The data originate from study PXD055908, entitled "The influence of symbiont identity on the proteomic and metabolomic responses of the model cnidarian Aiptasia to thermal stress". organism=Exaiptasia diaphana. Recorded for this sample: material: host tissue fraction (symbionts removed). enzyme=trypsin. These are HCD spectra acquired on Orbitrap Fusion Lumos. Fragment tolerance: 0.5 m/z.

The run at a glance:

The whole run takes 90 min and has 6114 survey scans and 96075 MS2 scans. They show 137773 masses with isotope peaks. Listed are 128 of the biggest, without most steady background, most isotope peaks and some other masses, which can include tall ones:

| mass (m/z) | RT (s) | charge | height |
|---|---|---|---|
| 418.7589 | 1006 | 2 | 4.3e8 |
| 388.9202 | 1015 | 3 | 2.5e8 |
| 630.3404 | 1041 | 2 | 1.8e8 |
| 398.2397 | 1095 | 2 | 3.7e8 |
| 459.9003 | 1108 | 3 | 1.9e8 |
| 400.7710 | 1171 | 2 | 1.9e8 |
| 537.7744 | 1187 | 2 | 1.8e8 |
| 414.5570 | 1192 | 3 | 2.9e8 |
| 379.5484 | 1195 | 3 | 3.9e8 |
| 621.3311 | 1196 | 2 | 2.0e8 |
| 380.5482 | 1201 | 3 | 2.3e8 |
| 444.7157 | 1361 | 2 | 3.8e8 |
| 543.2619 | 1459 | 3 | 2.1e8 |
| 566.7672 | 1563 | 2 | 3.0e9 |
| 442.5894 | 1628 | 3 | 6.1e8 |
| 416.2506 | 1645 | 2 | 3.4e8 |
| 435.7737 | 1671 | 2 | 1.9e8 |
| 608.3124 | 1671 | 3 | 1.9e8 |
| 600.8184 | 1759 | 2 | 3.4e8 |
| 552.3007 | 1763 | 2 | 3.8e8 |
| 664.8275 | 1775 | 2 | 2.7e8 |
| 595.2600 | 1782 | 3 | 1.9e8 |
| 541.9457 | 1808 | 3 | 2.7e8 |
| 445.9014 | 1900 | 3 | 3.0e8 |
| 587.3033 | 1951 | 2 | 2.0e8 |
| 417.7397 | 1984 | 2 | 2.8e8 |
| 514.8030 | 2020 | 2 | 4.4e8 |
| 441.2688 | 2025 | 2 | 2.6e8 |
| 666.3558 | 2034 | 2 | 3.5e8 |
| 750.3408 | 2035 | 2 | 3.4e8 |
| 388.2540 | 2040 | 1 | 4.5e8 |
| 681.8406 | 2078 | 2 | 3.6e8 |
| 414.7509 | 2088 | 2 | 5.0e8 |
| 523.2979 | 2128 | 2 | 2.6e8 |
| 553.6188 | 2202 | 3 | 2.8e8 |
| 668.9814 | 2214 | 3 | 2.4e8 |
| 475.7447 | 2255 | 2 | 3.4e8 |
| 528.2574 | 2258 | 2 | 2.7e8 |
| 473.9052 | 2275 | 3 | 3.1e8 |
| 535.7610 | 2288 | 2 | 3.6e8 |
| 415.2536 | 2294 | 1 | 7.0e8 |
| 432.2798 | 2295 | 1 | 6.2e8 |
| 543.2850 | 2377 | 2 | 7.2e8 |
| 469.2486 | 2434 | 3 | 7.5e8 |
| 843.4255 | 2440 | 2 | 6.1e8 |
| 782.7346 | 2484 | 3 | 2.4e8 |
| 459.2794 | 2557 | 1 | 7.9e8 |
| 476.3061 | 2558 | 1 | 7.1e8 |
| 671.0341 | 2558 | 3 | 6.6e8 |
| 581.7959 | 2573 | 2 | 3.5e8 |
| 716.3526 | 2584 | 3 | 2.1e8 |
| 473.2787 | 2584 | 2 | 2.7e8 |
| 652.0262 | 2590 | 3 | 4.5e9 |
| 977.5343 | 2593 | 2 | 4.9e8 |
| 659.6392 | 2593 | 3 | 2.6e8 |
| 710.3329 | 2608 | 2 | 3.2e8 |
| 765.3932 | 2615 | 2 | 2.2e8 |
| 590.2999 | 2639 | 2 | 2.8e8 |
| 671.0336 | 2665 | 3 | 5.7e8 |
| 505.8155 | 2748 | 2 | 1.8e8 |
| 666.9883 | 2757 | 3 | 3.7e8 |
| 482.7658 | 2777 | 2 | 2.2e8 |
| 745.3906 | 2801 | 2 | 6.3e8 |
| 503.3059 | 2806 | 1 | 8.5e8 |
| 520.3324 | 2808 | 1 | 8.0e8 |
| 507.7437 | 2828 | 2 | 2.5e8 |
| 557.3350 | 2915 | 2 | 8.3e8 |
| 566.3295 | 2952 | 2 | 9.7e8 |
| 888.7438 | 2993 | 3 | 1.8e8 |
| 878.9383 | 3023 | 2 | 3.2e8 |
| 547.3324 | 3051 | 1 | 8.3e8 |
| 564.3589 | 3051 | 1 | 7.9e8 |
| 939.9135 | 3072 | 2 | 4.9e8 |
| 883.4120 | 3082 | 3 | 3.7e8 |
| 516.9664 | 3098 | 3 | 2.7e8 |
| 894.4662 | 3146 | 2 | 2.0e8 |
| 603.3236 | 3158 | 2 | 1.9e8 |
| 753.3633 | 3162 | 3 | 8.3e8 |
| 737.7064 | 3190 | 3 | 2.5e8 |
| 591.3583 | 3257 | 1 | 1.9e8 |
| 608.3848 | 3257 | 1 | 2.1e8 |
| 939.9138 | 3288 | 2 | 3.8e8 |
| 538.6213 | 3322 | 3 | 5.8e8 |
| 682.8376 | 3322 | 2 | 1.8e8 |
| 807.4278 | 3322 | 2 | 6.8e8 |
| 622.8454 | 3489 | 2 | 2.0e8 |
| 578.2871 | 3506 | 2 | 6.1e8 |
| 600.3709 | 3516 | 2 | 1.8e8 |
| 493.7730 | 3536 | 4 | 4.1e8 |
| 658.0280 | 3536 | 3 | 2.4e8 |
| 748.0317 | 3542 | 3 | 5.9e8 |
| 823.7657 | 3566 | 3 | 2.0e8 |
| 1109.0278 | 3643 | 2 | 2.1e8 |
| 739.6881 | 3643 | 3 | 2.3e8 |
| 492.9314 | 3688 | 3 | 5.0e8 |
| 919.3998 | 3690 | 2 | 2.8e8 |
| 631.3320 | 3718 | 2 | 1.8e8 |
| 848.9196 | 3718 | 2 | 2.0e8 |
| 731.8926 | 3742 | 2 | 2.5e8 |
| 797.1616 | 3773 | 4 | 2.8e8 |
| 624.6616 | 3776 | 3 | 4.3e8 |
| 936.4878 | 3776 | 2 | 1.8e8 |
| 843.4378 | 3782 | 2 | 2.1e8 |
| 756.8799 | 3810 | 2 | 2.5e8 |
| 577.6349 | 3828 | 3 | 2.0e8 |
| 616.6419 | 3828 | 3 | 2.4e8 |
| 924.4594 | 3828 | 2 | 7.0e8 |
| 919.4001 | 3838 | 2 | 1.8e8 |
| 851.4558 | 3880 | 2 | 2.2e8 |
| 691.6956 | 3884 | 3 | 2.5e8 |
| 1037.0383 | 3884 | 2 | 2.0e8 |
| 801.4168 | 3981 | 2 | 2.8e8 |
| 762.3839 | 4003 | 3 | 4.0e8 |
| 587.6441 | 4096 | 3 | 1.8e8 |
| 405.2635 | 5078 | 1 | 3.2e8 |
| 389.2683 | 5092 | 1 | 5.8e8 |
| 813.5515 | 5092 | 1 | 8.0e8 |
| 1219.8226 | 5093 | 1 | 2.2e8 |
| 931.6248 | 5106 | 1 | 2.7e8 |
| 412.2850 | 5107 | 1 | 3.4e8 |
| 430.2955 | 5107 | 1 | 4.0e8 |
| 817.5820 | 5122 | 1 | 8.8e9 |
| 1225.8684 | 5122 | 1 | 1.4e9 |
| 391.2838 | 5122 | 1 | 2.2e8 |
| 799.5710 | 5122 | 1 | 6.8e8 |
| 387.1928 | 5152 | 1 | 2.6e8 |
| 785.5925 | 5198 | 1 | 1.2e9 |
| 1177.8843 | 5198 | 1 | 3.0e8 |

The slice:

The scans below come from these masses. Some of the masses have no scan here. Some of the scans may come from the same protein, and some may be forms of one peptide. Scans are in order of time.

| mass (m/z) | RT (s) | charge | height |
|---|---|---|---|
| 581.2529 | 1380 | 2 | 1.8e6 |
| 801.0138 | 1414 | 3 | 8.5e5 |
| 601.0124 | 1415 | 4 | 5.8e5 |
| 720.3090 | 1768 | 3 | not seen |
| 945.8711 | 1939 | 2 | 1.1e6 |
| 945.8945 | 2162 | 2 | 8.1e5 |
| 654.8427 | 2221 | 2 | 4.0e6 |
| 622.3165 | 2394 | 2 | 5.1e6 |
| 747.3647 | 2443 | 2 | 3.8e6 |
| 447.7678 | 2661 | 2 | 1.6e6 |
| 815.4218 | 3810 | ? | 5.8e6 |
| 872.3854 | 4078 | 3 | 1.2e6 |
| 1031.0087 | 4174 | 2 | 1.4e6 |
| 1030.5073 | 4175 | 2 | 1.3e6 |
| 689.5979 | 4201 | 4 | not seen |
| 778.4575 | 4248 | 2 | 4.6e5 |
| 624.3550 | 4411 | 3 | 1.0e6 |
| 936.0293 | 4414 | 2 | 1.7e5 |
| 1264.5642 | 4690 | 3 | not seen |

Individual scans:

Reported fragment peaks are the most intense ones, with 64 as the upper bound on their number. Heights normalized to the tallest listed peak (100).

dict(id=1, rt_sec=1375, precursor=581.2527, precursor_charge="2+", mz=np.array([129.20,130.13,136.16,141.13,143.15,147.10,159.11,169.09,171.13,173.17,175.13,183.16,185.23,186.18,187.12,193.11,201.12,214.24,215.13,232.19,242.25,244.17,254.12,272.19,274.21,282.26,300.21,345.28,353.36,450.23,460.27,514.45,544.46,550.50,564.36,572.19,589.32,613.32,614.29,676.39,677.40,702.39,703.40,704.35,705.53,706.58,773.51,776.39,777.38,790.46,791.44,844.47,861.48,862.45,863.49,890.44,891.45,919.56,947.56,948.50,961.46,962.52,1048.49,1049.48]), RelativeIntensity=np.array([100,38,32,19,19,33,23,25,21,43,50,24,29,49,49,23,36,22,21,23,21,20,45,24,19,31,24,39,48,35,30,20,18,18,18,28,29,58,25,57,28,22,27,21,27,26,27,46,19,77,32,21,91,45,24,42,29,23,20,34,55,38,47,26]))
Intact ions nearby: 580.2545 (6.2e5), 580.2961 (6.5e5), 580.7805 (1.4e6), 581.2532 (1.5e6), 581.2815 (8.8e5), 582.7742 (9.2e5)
Best candidate: LSANYYC(cam)DR
Estimated probability: 0.99
Peak assignments:
* 136.16 = imm Y
* 173.17 = a(2)
* 175.13 = y(1)
* 183.16 = b(2)-H2O
* 201.12 = b(2)
* 244.17 = a(3)
* 254.12 = b(3)-H2O
* 272.19 = b(3)
* 450.23 = y(3)
* 572.19 = prec-H2O++
* 613.32 = y(4)
* 614.29 = y(4) isotope
* 776.39 = y(5)
* 777.38 = y(5) isotope
* 844.47 = a(7)
* 890.44 = y(6)
* 891.45 = y(6) isotope
* 961.46 = y(7)
* 962.52 = y(7) isotope
* 1048.49 = y(8)
* 1049.48 = y(8) isotope

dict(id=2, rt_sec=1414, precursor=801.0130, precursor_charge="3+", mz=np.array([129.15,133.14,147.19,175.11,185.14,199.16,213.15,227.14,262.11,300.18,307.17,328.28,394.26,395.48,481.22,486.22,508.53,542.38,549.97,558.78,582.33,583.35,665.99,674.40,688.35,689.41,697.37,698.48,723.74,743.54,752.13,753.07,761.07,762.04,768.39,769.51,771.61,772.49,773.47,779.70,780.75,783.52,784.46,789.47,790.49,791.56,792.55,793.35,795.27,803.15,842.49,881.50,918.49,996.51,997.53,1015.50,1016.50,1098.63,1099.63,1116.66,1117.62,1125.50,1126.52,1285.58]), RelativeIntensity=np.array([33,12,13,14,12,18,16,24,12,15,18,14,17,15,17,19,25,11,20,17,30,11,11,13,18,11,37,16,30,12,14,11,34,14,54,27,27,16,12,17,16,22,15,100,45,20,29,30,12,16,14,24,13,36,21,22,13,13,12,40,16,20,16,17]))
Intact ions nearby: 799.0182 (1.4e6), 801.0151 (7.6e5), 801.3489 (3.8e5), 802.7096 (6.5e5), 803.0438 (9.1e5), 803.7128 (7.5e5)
Best candidate: RPEKYDPETC(cam)EDLADTSSC(cam)K
Estimated probability: 0.99
Peak assignments:
* 129.15 = a(1) or y(1)-H2O
* 147.19 = y(1)
* 307.17 = y(2)
* 394.26 = y(3)
* 481.22 = y(4)
* 508.53 = b(8)++
* 558.78 = b(9)++
* 582.33 = y(5)
* 583.35 = y(5) isotope
* 674.40 = b(5)
* 697.37 = y(6)
* 698.48 = y(6) isotope
* 761.07 = b(12)++
* 768.39 = y(7)
* 769.51 = y(7) isotope
* 789.47 = b(6)
* 790.49 = b(6) isotope
* 795.27 = prec-H2O+++
* 881.50 = y(8)
* 996.51 = y(9)
* 1015.50 = b(8)
* 1016.50 = b(8) isotope
* 1098.63 = b(9)-H2O
* 1116.66 = b(9)
* 1117.62 = b(9) isotope
* 1125.50 = y(10)
* 1126.52 = y(10) isotope
* 1285.58 = y(11)

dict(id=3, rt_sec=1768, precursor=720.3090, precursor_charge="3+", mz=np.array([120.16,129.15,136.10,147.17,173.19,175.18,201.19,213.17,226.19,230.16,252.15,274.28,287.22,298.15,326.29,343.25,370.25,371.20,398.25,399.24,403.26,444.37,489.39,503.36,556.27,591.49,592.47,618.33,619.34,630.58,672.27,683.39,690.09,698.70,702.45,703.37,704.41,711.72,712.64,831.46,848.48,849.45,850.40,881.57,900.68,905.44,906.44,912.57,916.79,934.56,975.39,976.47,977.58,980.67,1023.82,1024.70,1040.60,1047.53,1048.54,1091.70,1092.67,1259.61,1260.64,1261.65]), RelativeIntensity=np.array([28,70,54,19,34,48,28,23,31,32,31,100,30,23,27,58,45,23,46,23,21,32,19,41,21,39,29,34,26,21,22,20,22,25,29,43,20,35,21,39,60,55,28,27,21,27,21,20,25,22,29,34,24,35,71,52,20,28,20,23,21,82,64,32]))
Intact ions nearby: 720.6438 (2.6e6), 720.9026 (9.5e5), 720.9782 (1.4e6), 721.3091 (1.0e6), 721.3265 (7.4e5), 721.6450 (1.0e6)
Best candidate: ISC(cam)ELC(cam)HPDSENVDNDVR
Estimated probability: 0.99
Peak assignments:
* 173.19 = a(2)
* 175.18 = y(1)
* 201.19 = b(2)
* 252.15 = y(4)++
* 274.28 = y(2)
* 503.36 = y(4)
* 591.49 = b(10)-H2O++
* 618.33 = y(5)
* 630.58 = y(11)++
* 690.09 = y(12)-H2O++
* 698.70 = y(12)++
* 831.46 = y(7)
* 934.56 = b(16)-H2O++
* 1023.82 = y(17)++
* 1047.53 = y(9)
* 1048.54 = y(9) isotope
* 1259.61 = y(11)
* 1260.64 = y(11) isotope

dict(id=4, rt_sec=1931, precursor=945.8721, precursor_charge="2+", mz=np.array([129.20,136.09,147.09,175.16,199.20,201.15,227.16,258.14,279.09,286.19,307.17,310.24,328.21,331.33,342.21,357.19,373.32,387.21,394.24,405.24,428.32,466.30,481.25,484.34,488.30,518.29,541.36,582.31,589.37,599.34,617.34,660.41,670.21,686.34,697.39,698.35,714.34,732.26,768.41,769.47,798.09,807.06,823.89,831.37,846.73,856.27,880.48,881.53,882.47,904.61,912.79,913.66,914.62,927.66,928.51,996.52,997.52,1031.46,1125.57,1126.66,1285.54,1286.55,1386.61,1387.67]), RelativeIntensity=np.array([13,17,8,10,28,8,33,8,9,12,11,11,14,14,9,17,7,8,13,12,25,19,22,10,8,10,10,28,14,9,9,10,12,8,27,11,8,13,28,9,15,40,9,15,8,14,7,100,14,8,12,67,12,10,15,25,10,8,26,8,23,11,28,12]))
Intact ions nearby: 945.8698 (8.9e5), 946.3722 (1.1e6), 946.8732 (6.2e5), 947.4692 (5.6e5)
Compared with scan 2, this peptide measures about 510.29 Da lighter. Shared peaks include scan 2's y(4), y(5), y(6), y(7), y(8), y(9), y(10) and y(11). Shifted by that mass: scan 2's b(6) to 279.09 (b(2) here).
Best candidate: YDPETC(cam)EDLADTSSC(cam)K
Estimated probability: 0.99
Peak assignments:
* 129.20 = y(1)-H2O
* 147.09 = y(1)
* 279.09 = b(2)
* 307.17 = y(2)
* 394.24 = y(3)
* 481.25 = y(4)
* 488.30 = b(4)-NH3
* 582.31 = y(5)
* 697.39 = y(6)
* 698.35 = y(6) isotope
* 768.41 = y(7)
* 769.47 = y(7) isotope
* 807.06 = y(14)++
* 881.53 = y(8)
* 882.47 = y(8) isotope
* 996.52 = y(9)
* 997.52 = y(9) isotope
* 1125.57 = y(10)
* 1126.66 = y(10) isotope
* 1285.54 = y(11)
* 1286.55 = y(11) isotope
* 1386.61 = y(12)
* 1387.67 = y(12) isotope

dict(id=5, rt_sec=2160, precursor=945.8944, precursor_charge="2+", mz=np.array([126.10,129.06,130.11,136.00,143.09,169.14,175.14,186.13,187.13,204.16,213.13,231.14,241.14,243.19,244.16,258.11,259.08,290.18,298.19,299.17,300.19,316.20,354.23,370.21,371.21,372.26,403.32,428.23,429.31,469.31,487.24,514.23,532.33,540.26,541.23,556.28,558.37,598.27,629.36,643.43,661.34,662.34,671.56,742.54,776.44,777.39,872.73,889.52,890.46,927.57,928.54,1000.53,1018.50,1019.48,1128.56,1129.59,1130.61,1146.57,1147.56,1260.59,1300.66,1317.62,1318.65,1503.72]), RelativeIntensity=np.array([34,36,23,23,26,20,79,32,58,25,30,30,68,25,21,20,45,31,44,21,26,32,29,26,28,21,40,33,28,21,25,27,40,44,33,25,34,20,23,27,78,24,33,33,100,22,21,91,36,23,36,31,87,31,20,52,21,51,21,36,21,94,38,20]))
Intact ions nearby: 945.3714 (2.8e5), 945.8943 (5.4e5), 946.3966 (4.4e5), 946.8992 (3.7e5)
Best candidate: EEEGEGNQELDEELDR
Estimated probability: 0.99
Peak assignments:
* 175.14 = y(1)
* 231.14 = a(2)
* 241.14 = b(2)-H2O
* 259.08 = b(2)
* 290.18 = y(2)
* 370.21 = b(3)-H2O
* 403.32 = y(3)
* 514.23 = y(4)-H2O
* 532.33 = y(4)
* 556.28 = b(5)-H2O
* 643.43 = y(5)-H2O
* 661.34 = y(5)
* 662.34 = y(5) isotope
* 776.44 = y(6)
* 777.39 = y(6) isotope
* 889.52 = y(7)
* 890.46 = y(7) isotope
* 1018.50 = y(8)
* 1019.48 = y(8) isotope
* 1128.56 = y(9)-H2O
* 1146.57 = y(9)
* 1147.56 = y(9) isotope
* 1260.59 = y(10)
* 1300.66 = y(11)-NH3
* 1317.62 = y(11)
* 1318.65 = y(11) isotope
* 1503.72 = y(13)

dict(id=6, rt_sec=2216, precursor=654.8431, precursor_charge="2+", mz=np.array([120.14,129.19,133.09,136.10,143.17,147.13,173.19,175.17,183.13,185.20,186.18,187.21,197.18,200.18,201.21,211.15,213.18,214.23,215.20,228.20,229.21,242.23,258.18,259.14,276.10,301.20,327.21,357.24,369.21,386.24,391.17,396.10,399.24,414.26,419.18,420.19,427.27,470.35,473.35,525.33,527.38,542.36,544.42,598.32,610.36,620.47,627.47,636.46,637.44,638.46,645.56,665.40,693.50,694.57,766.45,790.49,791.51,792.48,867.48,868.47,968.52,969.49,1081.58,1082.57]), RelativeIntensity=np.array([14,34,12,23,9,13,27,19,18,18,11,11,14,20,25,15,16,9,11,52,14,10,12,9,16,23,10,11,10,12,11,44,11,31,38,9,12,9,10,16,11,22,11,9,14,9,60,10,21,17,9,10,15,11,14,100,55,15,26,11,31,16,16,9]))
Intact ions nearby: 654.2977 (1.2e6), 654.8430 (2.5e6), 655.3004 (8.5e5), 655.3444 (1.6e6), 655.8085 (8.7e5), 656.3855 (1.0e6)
Best candidate: LNLTTTNFEQK
Estimated probability: 0.95
Peak assignments:
* 120.14 = imm F
* 129.19 = y(1)-H2O
* 147.13 = y(1)
* 200.18 = a(2)
* 211.15 = b(2)-NH3
* 228.20 = b(2)
* 258.18 = y(2)-NH3
* 386.24 = y(3)-H2O
* 414.26 = a(4)
* 525.33 = b(5)-H2O
* 598.32 = y(10)++
* 627.47 = b(6)-NH3
* 665.40 = y(5)
* 766.45 = y(6)
* 867.48 = y(7)
* 868.47 = y(7) isotope
* 968.52 = y(8)
* 969.49 = y(8) isotope
* 1081.58 = y(9)
* 1082.57 = y(9) isotope

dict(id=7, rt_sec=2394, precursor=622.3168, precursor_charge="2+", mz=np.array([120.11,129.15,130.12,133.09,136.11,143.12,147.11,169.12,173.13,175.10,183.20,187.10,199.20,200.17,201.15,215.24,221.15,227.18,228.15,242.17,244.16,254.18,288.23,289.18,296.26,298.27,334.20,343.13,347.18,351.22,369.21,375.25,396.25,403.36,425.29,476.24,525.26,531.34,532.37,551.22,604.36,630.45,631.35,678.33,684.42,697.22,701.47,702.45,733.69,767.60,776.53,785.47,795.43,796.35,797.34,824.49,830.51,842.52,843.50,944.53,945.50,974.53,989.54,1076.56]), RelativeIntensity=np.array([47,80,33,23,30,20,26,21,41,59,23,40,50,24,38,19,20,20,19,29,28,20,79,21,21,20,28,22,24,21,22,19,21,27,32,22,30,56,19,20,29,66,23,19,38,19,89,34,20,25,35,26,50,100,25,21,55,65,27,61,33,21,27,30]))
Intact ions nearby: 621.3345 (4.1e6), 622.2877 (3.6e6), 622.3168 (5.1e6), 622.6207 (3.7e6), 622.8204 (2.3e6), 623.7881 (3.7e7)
Best candidate: EGLNEAVQDLR
Estimated probability: 0.99
Peak assignments:
* 169.12 = b(2)-H2O
* 175.10 = y(1)
* 187.10 = b(2)
* 288.23 = y(2)
* 351.22 = y(6)++
* 396.25 = b(4)-H2O
* 403.36 = y(3)
* 525.26 = b(5)-H2O
* 531.34 = y(4)
* 532.37 = y(4) isotope
* 630.45 = y(5)
* 631.35 = y(5) isotope
* 701.47 = y(6)
* 702.45 = y(6) isotope
* 824.49 = b(8)-NH3
* 830.51 = y(7)
* 944.53 = y(8)
* 945.50 = y(8) isotope

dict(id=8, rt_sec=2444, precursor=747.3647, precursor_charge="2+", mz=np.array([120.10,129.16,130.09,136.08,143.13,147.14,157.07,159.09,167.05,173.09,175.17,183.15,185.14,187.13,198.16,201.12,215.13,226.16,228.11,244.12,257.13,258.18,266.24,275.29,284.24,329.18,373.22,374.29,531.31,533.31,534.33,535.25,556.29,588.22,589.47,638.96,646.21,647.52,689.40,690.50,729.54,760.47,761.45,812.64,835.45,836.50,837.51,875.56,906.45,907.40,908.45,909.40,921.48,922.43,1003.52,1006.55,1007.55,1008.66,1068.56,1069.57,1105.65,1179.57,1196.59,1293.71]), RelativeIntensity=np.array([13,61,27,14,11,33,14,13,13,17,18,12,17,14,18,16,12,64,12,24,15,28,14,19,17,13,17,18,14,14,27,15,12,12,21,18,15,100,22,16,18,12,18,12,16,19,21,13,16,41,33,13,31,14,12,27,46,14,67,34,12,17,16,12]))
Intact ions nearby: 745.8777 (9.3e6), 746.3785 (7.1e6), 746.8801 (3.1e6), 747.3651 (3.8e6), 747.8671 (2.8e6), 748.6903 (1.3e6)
Best candidate: LSPQFC(cam)NLC(cam)VQK
Estimated probability: 0.99
Peak assignments:
* 120.10 = imm F
* 129.16 = y(1)-H2O
* 147.14 = y(1)
* 173.09 = a(2)
* 183.15 = b(2)-H2O
* 201.12 = b(2)
* 257.13 = y(2)-H2O
* 258.18 = y(2)-NH3
* 275.29 = y(2)
* 374.29 = y(3)
* 534.33 = y(4)
* 556.29 = b(5)-NH3
* 647.52 = y(5) or y(10)++
* 761.45 = y(6)
* 921.48 = y(7)
* 922.43 = y(7) isotope
* 1068.56 = y(8)
* 1069.57 = y(8) isotope
* 1179.57 = y(9)-NH3
* 1196.59 = y(9)
* 1293.71 = y(10)

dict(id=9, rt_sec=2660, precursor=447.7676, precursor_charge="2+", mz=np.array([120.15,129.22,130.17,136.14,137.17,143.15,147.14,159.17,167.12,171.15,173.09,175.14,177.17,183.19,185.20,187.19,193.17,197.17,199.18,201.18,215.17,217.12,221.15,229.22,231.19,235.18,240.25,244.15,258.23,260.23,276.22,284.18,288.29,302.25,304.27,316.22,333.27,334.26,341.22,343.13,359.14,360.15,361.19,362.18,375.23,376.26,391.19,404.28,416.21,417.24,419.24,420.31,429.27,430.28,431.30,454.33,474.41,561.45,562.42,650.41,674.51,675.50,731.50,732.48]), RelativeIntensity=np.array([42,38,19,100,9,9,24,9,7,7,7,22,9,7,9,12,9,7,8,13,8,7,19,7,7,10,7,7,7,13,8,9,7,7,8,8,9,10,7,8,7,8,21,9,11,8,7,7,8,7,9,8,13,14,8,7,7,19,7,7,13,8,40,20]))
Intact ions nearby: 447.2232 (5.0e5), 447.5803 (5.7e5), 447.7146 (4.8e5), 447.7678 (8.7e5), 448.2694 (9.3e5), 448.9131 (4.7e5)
Best candidate: YGLSLTLK
Estimated probability: 0.99
Peak assignments:
* 129.22 = y(1)-H2O
* 147.14 = y(1)
* 193.17 = a(2)
* 221.15 = b(2)
* 260.23 = y(2)
* 316.22 = b(3)-H2O
* 334.26 = b(3)
* 361.19 = y(3)
* 474.41 = y(4)
* 561.45 = y(5)
* 562.42 = y(5) isotope
* 674.51 = y(6)
* 731.50 = y(7)
* 732.48 = y(7) isotope

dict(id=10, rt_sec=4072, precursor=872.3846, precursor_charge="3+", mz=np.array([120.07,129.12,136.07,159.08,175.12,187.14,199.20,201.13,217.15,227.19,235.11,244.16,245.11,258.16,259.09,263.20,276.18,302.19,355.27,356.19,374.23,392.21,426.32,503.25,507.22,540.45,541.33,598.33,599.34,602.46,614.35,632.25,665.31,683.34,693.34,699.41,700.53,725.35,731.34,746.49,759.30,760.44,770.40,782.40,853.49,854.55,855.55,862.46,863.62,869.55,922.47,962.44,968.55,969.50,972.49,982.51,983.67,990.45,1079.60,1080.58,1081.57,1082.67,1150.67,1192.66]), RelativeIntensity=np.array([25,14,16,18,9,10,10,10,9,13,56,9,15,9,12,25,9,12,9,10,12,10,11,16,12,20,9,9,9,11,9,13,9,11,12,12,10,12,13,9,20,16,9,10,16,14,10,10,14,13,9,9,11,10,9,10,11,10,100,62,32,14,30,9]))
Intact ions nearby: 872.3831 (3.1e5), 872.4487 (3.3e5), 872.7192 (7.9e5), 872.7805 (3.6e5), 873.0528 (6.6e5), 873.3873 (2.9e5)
Best candidate: DFEDWVEDEEEIPEAVEQAHAK
Estimated probability: 0.99
Peak assignments:
* 120.07 = imm F
* 129.12 = y(1)-H2O
* 159.08 = imm W
* 201.13 = y(2)-NH3
* 235.11 = a(2)
* 245.11 = b(2)-H2O
* 263.20 = b(2)
* 355.27 = y(3)
* 374.23 = b(3)-H2O
* 392.21 = b(3)
* 426.32 = y(4)
* 507.22 = b(4)
* 540.45 = y(10)++
* 665.31 = y(6)-H2O or a(5)
* 683.34 = y(6)
* 693.34 = b(5)
* 782.40 = y(7)
* 853.49 = y(8)
* 962.44 = y(17)++
* 982.51 = y(9)
* 1079.60 = y(10)
* 1080.58 = y(10) isotope
* 1192.66 = y(11)

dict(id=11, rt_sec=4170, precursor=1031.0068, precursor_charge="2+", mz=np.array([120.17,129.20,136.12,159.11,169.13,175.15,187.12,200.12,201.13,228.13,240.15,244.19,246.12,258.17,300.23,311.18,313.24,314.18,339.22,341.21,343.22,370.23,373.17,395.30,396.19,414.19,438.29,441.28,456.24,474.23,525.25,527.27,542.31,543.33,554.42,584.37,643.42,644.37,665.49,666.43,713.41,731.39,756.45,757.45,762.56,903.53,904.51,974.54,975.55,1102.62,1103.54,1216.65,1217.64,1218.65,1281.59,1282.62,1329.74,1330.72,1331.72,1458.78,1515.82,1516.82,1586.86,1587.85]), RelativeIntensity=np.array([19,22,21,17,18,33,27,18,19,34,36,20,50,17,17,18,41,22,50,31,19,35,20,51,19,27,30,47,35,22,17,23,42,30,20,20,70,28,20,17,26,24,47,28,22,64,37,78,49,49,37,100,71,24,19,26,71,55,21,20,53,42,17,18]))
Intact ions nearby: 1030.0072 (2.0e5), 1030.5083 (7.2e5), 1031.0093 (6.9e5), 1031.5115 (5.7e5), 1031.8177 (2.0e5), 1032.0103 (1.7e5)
Best candidate: SGTIDAGELNQAFLTFGYR selected as M+1
Estimated probability: 0.99
Peak assignments:
* 120.17 = imm F
* 136.12 = imm Y
* 175.15 = y(1)
* 228.13 = b(3)-H2O
* 246.12 = b(3)
* 341.21 = b(4)-H2O
* 395.30 = y(3)
* 396.19 = y(3) isotope
* 456.24 = b(5)-H2O
* 474.23 = b(5)
* 525.25 = y(4)-NH3
* 527.27 = b(6)-H2O
* 542.31 = y(4)
* 584.37 = b(7)-H2O
* 643.42 = y(5)
* 644.37 = y(5) isotope
* 665.49 = y(11)++
* 713.41 = b(8)-H2O
* 731.39 = b(8)
* 756.45 = y(6)
* 757.45 = y(6) isotope
* 903.53 = y(7)
* 904.51 = y(7) isotope
* 974.54 = y(8)
* 975.55 = y(8) isotope
* 1102.62 = y(9)
* 1103.54 = y(9) isotope
* 1216.65 = y(10)
* 1217.64 = y(10) isotope
* 1329.74 = y(11)
* 1330.72 = y(11) isotope
* 1458.78 = y(12)
* 1515.82 = y(13)
* 1516.82 = y(13) isotope
* 1586.86 = y(14)
* 1587.85 = y(14) isotope

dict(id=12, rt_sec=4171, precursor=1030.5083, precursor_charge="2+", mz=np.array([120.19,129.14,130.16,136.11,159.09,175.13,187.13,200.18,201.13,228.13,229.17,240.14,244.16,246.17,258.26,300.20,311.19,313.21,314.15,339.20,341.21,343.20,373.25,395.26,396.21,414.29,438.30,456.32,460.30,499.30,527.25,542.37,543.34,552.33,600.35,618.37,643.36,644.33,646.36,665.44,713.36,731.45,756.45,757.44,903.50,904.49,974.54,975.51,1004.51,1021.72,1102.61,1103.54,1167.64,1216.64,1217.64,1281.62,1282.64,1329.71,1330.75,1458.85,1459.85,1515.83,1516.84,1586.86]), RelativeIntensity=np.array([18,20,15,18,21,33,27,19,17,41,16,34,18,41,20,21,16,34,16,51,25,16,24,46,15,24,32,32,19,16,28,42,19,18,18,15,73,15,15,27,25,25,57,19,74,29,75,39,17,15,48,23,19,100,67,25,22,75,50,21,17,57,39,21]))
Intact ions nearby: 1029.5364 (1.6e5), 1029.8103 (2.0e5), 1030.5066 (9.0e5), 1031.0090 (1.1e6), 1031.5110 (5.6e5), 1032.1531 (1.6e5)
Best candidate: SGTIDAGELNQAFLTFGYR
Estimated probability: 0.99
Peak assignments:
* 120.19 = imm F
* 136.11 = imm Y
* 175.13 = y(1)
* 228.13 = b(3)-H2O
* 246.17 = b(3)
* 341.21 = b(4)-H2O
* 395.26 = y(3)
* 396.21 = y(3) isotope
* 456.32 = b(5)-H2O
* 527.25 = b(6)-H2O
* 542.37 = y(4)
* 543.34 = y(4) isotope
* 643.36 = y(5)
* 644.33 = y(5) isotope
* 665.44 = y(11)++
* 713.36 = b(8)-H2O
* 731.45 = b(8)
* 756.45 = y(6)
* 757.44 = y(6) isotope
* 903.50 = y(7)
* 904.49 = y(7) isotope
* 974.54 = y(8)
* 975.51 = y(8) isotope
* 1021.72 = prec-H2O++
* 1102.61 = y(9)
* 1103.54 = y(9) isotope
* 1216.64 = y(10)
* 1217.64 = y(10) isotope
* 1329.71 = y(11)
* 1330.75 = y(11) isotope
* 1458.85 = y(12)
* 1459.85 = y(12) isotope
* 1515.83 = y(13)
* 1516.84 = y(13) isotope
* 1586.86 = y(14)

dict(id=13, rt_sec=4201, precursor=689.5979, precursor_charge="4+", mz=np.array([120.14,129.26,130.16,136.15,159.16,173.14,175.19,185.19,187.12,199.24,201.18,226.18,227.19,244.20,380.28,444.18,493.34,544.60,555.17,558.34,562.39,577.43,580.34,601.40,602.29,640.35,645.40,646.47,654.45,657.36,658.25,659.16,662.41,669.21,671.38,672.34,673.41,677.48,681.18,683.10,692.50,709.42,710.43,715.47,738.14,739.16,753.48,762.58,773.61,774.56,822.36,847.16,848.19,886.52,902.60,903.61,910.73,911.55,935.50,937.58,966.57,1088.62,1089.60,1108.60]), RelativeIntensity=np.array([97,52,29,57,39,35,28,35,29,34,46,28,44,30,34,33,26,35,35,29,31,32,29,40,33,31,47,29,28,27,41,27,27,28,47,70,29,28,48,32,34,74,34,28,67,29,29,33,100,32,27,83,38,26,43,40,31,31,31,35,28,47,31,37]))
Best candidate: IHELSEPEQFAC(cam)LLSDIKNLENR
Estimated probability: 0.99
Peak assignments:
* 120.14 = imm F
* 175.19 = y(1)
* 380.28 = b(3)
* 493.34 = b(4)
* 580.34 = b(5)
* 645.40 = y(5)
* 658.25 = y(11)++
* 709.42 = b(6)
* 710.43 = b(6) isotope
* 738.14 = y(12)++
* 773.61 = y(6) or y(13)++
* 847.16 = y(14)++
* 886.52 = y(7)
* 935.50 = b(8) or b(16)++
* 966.57 = y(16)-H2O++
* 1088.62 = y(9)
* 1089.60 = y(9) isotope

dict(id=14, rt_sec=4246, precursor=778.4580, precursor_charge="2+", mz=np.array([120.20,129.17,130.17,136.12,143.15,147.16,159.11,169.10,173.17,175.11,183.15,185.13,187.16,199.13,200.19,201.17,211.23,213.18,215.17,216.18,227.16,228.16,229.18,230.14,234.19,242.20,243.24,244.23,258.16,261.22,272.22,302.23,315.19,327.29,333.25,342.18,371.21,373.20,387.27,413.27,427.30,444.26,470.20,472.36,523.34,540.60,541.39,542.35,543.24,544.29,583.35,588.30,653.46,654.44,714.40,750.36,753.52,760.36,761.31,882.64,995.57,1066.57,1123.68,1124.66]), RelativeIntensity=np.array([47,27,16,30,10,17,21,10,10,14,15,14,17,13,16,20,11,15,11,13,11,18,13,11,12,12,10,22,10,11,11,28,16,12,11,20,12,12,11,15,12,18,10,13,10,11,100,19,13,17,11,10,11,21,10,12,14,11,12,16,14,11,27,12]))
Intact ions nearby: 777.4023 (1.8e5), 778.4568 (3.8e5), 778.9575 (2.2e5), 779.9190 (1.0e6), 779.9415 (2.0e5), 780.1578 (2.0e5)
Best candidate: ATFLGALEVLPPLSK
Estimated probability: 0.99
Peak assignments:
* 120.20 = imm F
* 129.17 = y(1)-H2O
* 147.16 = y(1)
* 173.17 = b(2)
* 216.18 = y(2)-H2O
* 234.19 = y(2)
* 302.23 = b(3)-H2O
* 427.30 = y(4)-NH3
* 444.26 = y(4)
* 472.36 = b(5)-H2O
* 523.34 = y(5)-H2O
* 541.39 = y(5)
* 542.35 = y(5) isotope
* 654.44 = y(6)
* 753.52 = y(7)
* 882.64 = y(8)
* 995.57 = y(9)
* 1066.57 = y(10)
* 1123.68 = y(11)
* 1124.66 = y(11) isotope

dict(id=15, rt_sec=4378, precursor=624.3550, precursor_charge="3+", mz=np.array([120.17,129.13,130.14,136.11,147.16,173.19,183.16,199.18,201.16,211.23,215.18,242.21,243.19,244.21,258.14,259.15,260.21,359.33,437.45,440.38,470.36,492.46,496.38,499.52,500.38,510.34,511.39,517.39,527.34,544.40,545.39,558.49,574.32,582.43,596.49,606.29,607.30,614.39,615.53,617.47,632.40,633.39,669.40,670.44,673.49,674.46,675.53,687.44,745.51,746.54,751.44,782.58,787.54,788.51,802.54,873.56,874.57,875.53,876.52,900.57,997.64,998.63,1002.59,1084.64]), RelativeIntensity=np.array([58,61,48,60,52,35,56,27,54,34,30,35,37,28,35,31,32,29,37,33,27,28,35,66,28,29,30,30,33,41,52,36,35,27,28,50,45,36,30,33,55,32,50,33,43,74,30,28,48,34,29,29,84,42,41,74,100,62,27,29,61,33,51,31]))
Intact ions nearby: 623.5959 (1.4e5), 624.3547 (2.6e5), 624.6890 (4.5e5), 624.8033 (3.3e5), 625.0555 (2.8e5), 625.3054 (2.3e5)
Best candidate: KFQLDIEPLIEGLVEK
Estimated probability: 0.99
Peak assignments:
* 120.17 = imm F
* 129.13 = y(1)-H2O
* 147.16 = y(1)
* 470.36 = y(4)-H2O
* 499.52 = y(9)++
* 517.39 = b(4)
* 545.39 = y(5)
* 614.39 = b(5)-H2O
* 632.40 = b(5)
* 674.46 = y(6)
* 675.53 = y(6) isotope
* 745.51 = b(6)
* 787.54 = y(7)
* 788.51 = y(7) isotope
* 874.57 = b(7)
* 875.53 = b(7) isotope
* 900.57 = y(8)
* 997.64 = y(9)
* 998.63 = y(9) isotope
* 1084.64 = b(9)

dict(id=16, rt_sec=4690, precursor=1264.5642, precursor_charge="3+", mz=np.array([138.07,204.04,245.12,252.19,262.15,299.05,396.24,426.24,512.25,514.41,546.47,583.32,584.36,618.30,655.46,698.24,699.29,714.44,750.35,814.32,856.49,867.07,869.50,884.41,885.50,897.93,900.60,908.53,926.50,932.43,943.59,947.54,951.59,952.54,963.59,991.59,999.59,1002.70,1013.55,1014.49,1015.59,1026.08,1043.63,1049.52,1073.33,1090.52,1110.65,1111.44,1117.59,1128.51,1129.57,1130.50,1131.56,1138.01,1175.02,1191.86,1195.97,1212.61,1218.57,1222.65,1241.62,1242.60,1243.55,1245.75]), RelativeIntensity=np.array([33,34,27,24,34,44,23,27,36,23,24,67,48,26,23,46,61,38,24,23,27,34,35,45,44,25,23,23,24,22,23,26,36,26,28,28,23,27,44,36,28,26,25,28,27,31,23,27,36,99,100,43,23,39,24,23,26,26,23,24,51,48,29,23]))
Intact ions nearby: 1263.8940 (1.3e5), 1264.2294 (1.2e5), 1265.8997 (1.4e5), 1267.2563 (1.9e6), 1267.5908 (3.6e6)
Best candidate: AVQSASDNPEGATQALLSFEDEEGTLDEWDASYSR selected as M+3
Estimated probability: 0.90
Peak assignments:
* 245.12 = y(2)-NH3
* 262.15 = y(2)
* 299.05 = b(3)
* 512.25 = y(4)
* 583.32 = y(5)
* 698.24 = y(6)
* 884.41 = y(7)
* 951.59 = y(16)++
* 999.59 = b(10)
* 1013.55 = y(8)
* 1111.44 = y(9)-NH3
* 1128.51 = y(9)
* 1195.97 = b(23)++
* 1241.62 = y(10)
* 1242.60 = y(10) isotope

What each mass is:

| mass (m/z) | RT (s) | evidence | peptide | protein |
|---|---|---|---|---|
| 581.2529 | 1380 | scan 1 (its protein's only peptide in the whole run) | LSANYYC(cam)DR | NADH dehydrogenase [ubiquinone] 1 alpha subcomplex subunit 7 (A0A913WSL0) (rests on one peptide) |
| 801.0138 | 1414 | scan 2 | RPEKYDPETC(cam)EDLADTSSC(cam)K | ShKT domain-containing protein (A0A913YEC2) |
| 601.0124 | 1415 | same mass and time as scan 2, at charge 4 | RPEKYDPETC(cam)EDLADTSSC(cam)K | ShKT domain-containing protein (A0A913YEC2) |
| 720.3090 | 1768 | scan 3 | ISC(cam)ELC(cam)HPDSENVDNDVR | ShKT domain-containing protein (A0A913YEC2) |
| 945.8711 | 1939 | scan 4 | YDPETC(cam)EDLADTSSC(cam)K | ShKT domain-containing protein (A0A913YEC2) |
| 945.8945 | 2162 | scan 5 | EEEGEGNQELDEELDR | Protein diaphanous homolog 2-like (A0A913YE90) |
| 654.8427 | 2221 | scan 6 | LNLTTTNFEQK | Protein diaphanous homolog 2-like (A0A913YE90) |
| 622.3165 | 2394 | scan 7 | EGLNEAVQDLR | Protein diaphanous homolog 2-like (A0A913YE90) |
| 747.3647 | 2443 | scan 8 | LSPQFC(cam)NLC(cam)VQK | Peflin (A0A913Y8G8) |
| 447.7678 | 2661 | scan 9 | YGLSLTLK | Protein diaphanous homolog 2-like (A0A913YE90) |
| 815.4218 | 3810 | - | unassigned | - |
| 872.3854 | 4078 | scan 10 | DFEDWVEDEEEIPEAVEQAHAK | RRM domain-containing protein (A0A913XTD9) |
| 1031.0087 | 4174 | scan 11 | SGTIDAGELNQAFLTFGYR selected as M+1 | Peflin (A0A913Y8G8) |
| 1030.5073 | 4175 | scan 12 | SGTIDAGELNQAFLTFGYR | Peflin (A0A913Y8G8) |
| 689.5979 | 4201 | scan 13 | IHELSEPEQFAC(cam)LLSDIKNLENR | Protein diaphanous homolog 2-like (A0A913YE90) |
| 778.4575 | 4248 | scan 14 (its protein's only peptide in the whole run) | ATFLGALEVLPPLSK | Exocyst complex component 2 (A0A913YC13) (rests on one peptide) |
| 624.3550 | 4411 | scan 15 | KFQLDIEPLIEGLVEK | Protein diaphanous homolog 2-like (A0A913YE90) |
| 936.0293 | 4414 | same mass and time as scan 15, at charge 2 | KFQLDIEPLIEGLVEK | Protein diaphanous homolog 2-like (A0A913YE90) |
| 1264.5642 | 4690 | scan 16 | AVQSASDNPEGATQALLSFEDEEGTLDEWDASYSR selected as M+3 | RRM domain-containing protein (A0A913XTD9) |

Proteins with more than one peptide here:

- Scans 2, 3 and 4: 3 peptides of ShKT domain-containing protein (A0A913YEC2). These scans cover residues 110-129 and 150-167 of its 859 residues.
- Scans 5, 6, 7, 9, 13 and 15: 6 peptides of Protein diaphanous homolog 2-like (A0A913YE90). These scans cover residues 49-64, 208-215, 315-325, 430-445, 476-486 and 1145-1167 of its 1226 residues.
- Scans 8, 11 and 12: 2 peptides of Peflin (A0A913Y8G8). These scans cover residues 134-164 of its 222 residues.
- Scans 10 and 16: 2 peptides of RRM domain-containing protein (A0A913XTD9). These scans cover residues 221-242 and 484-518 of its 893 residues.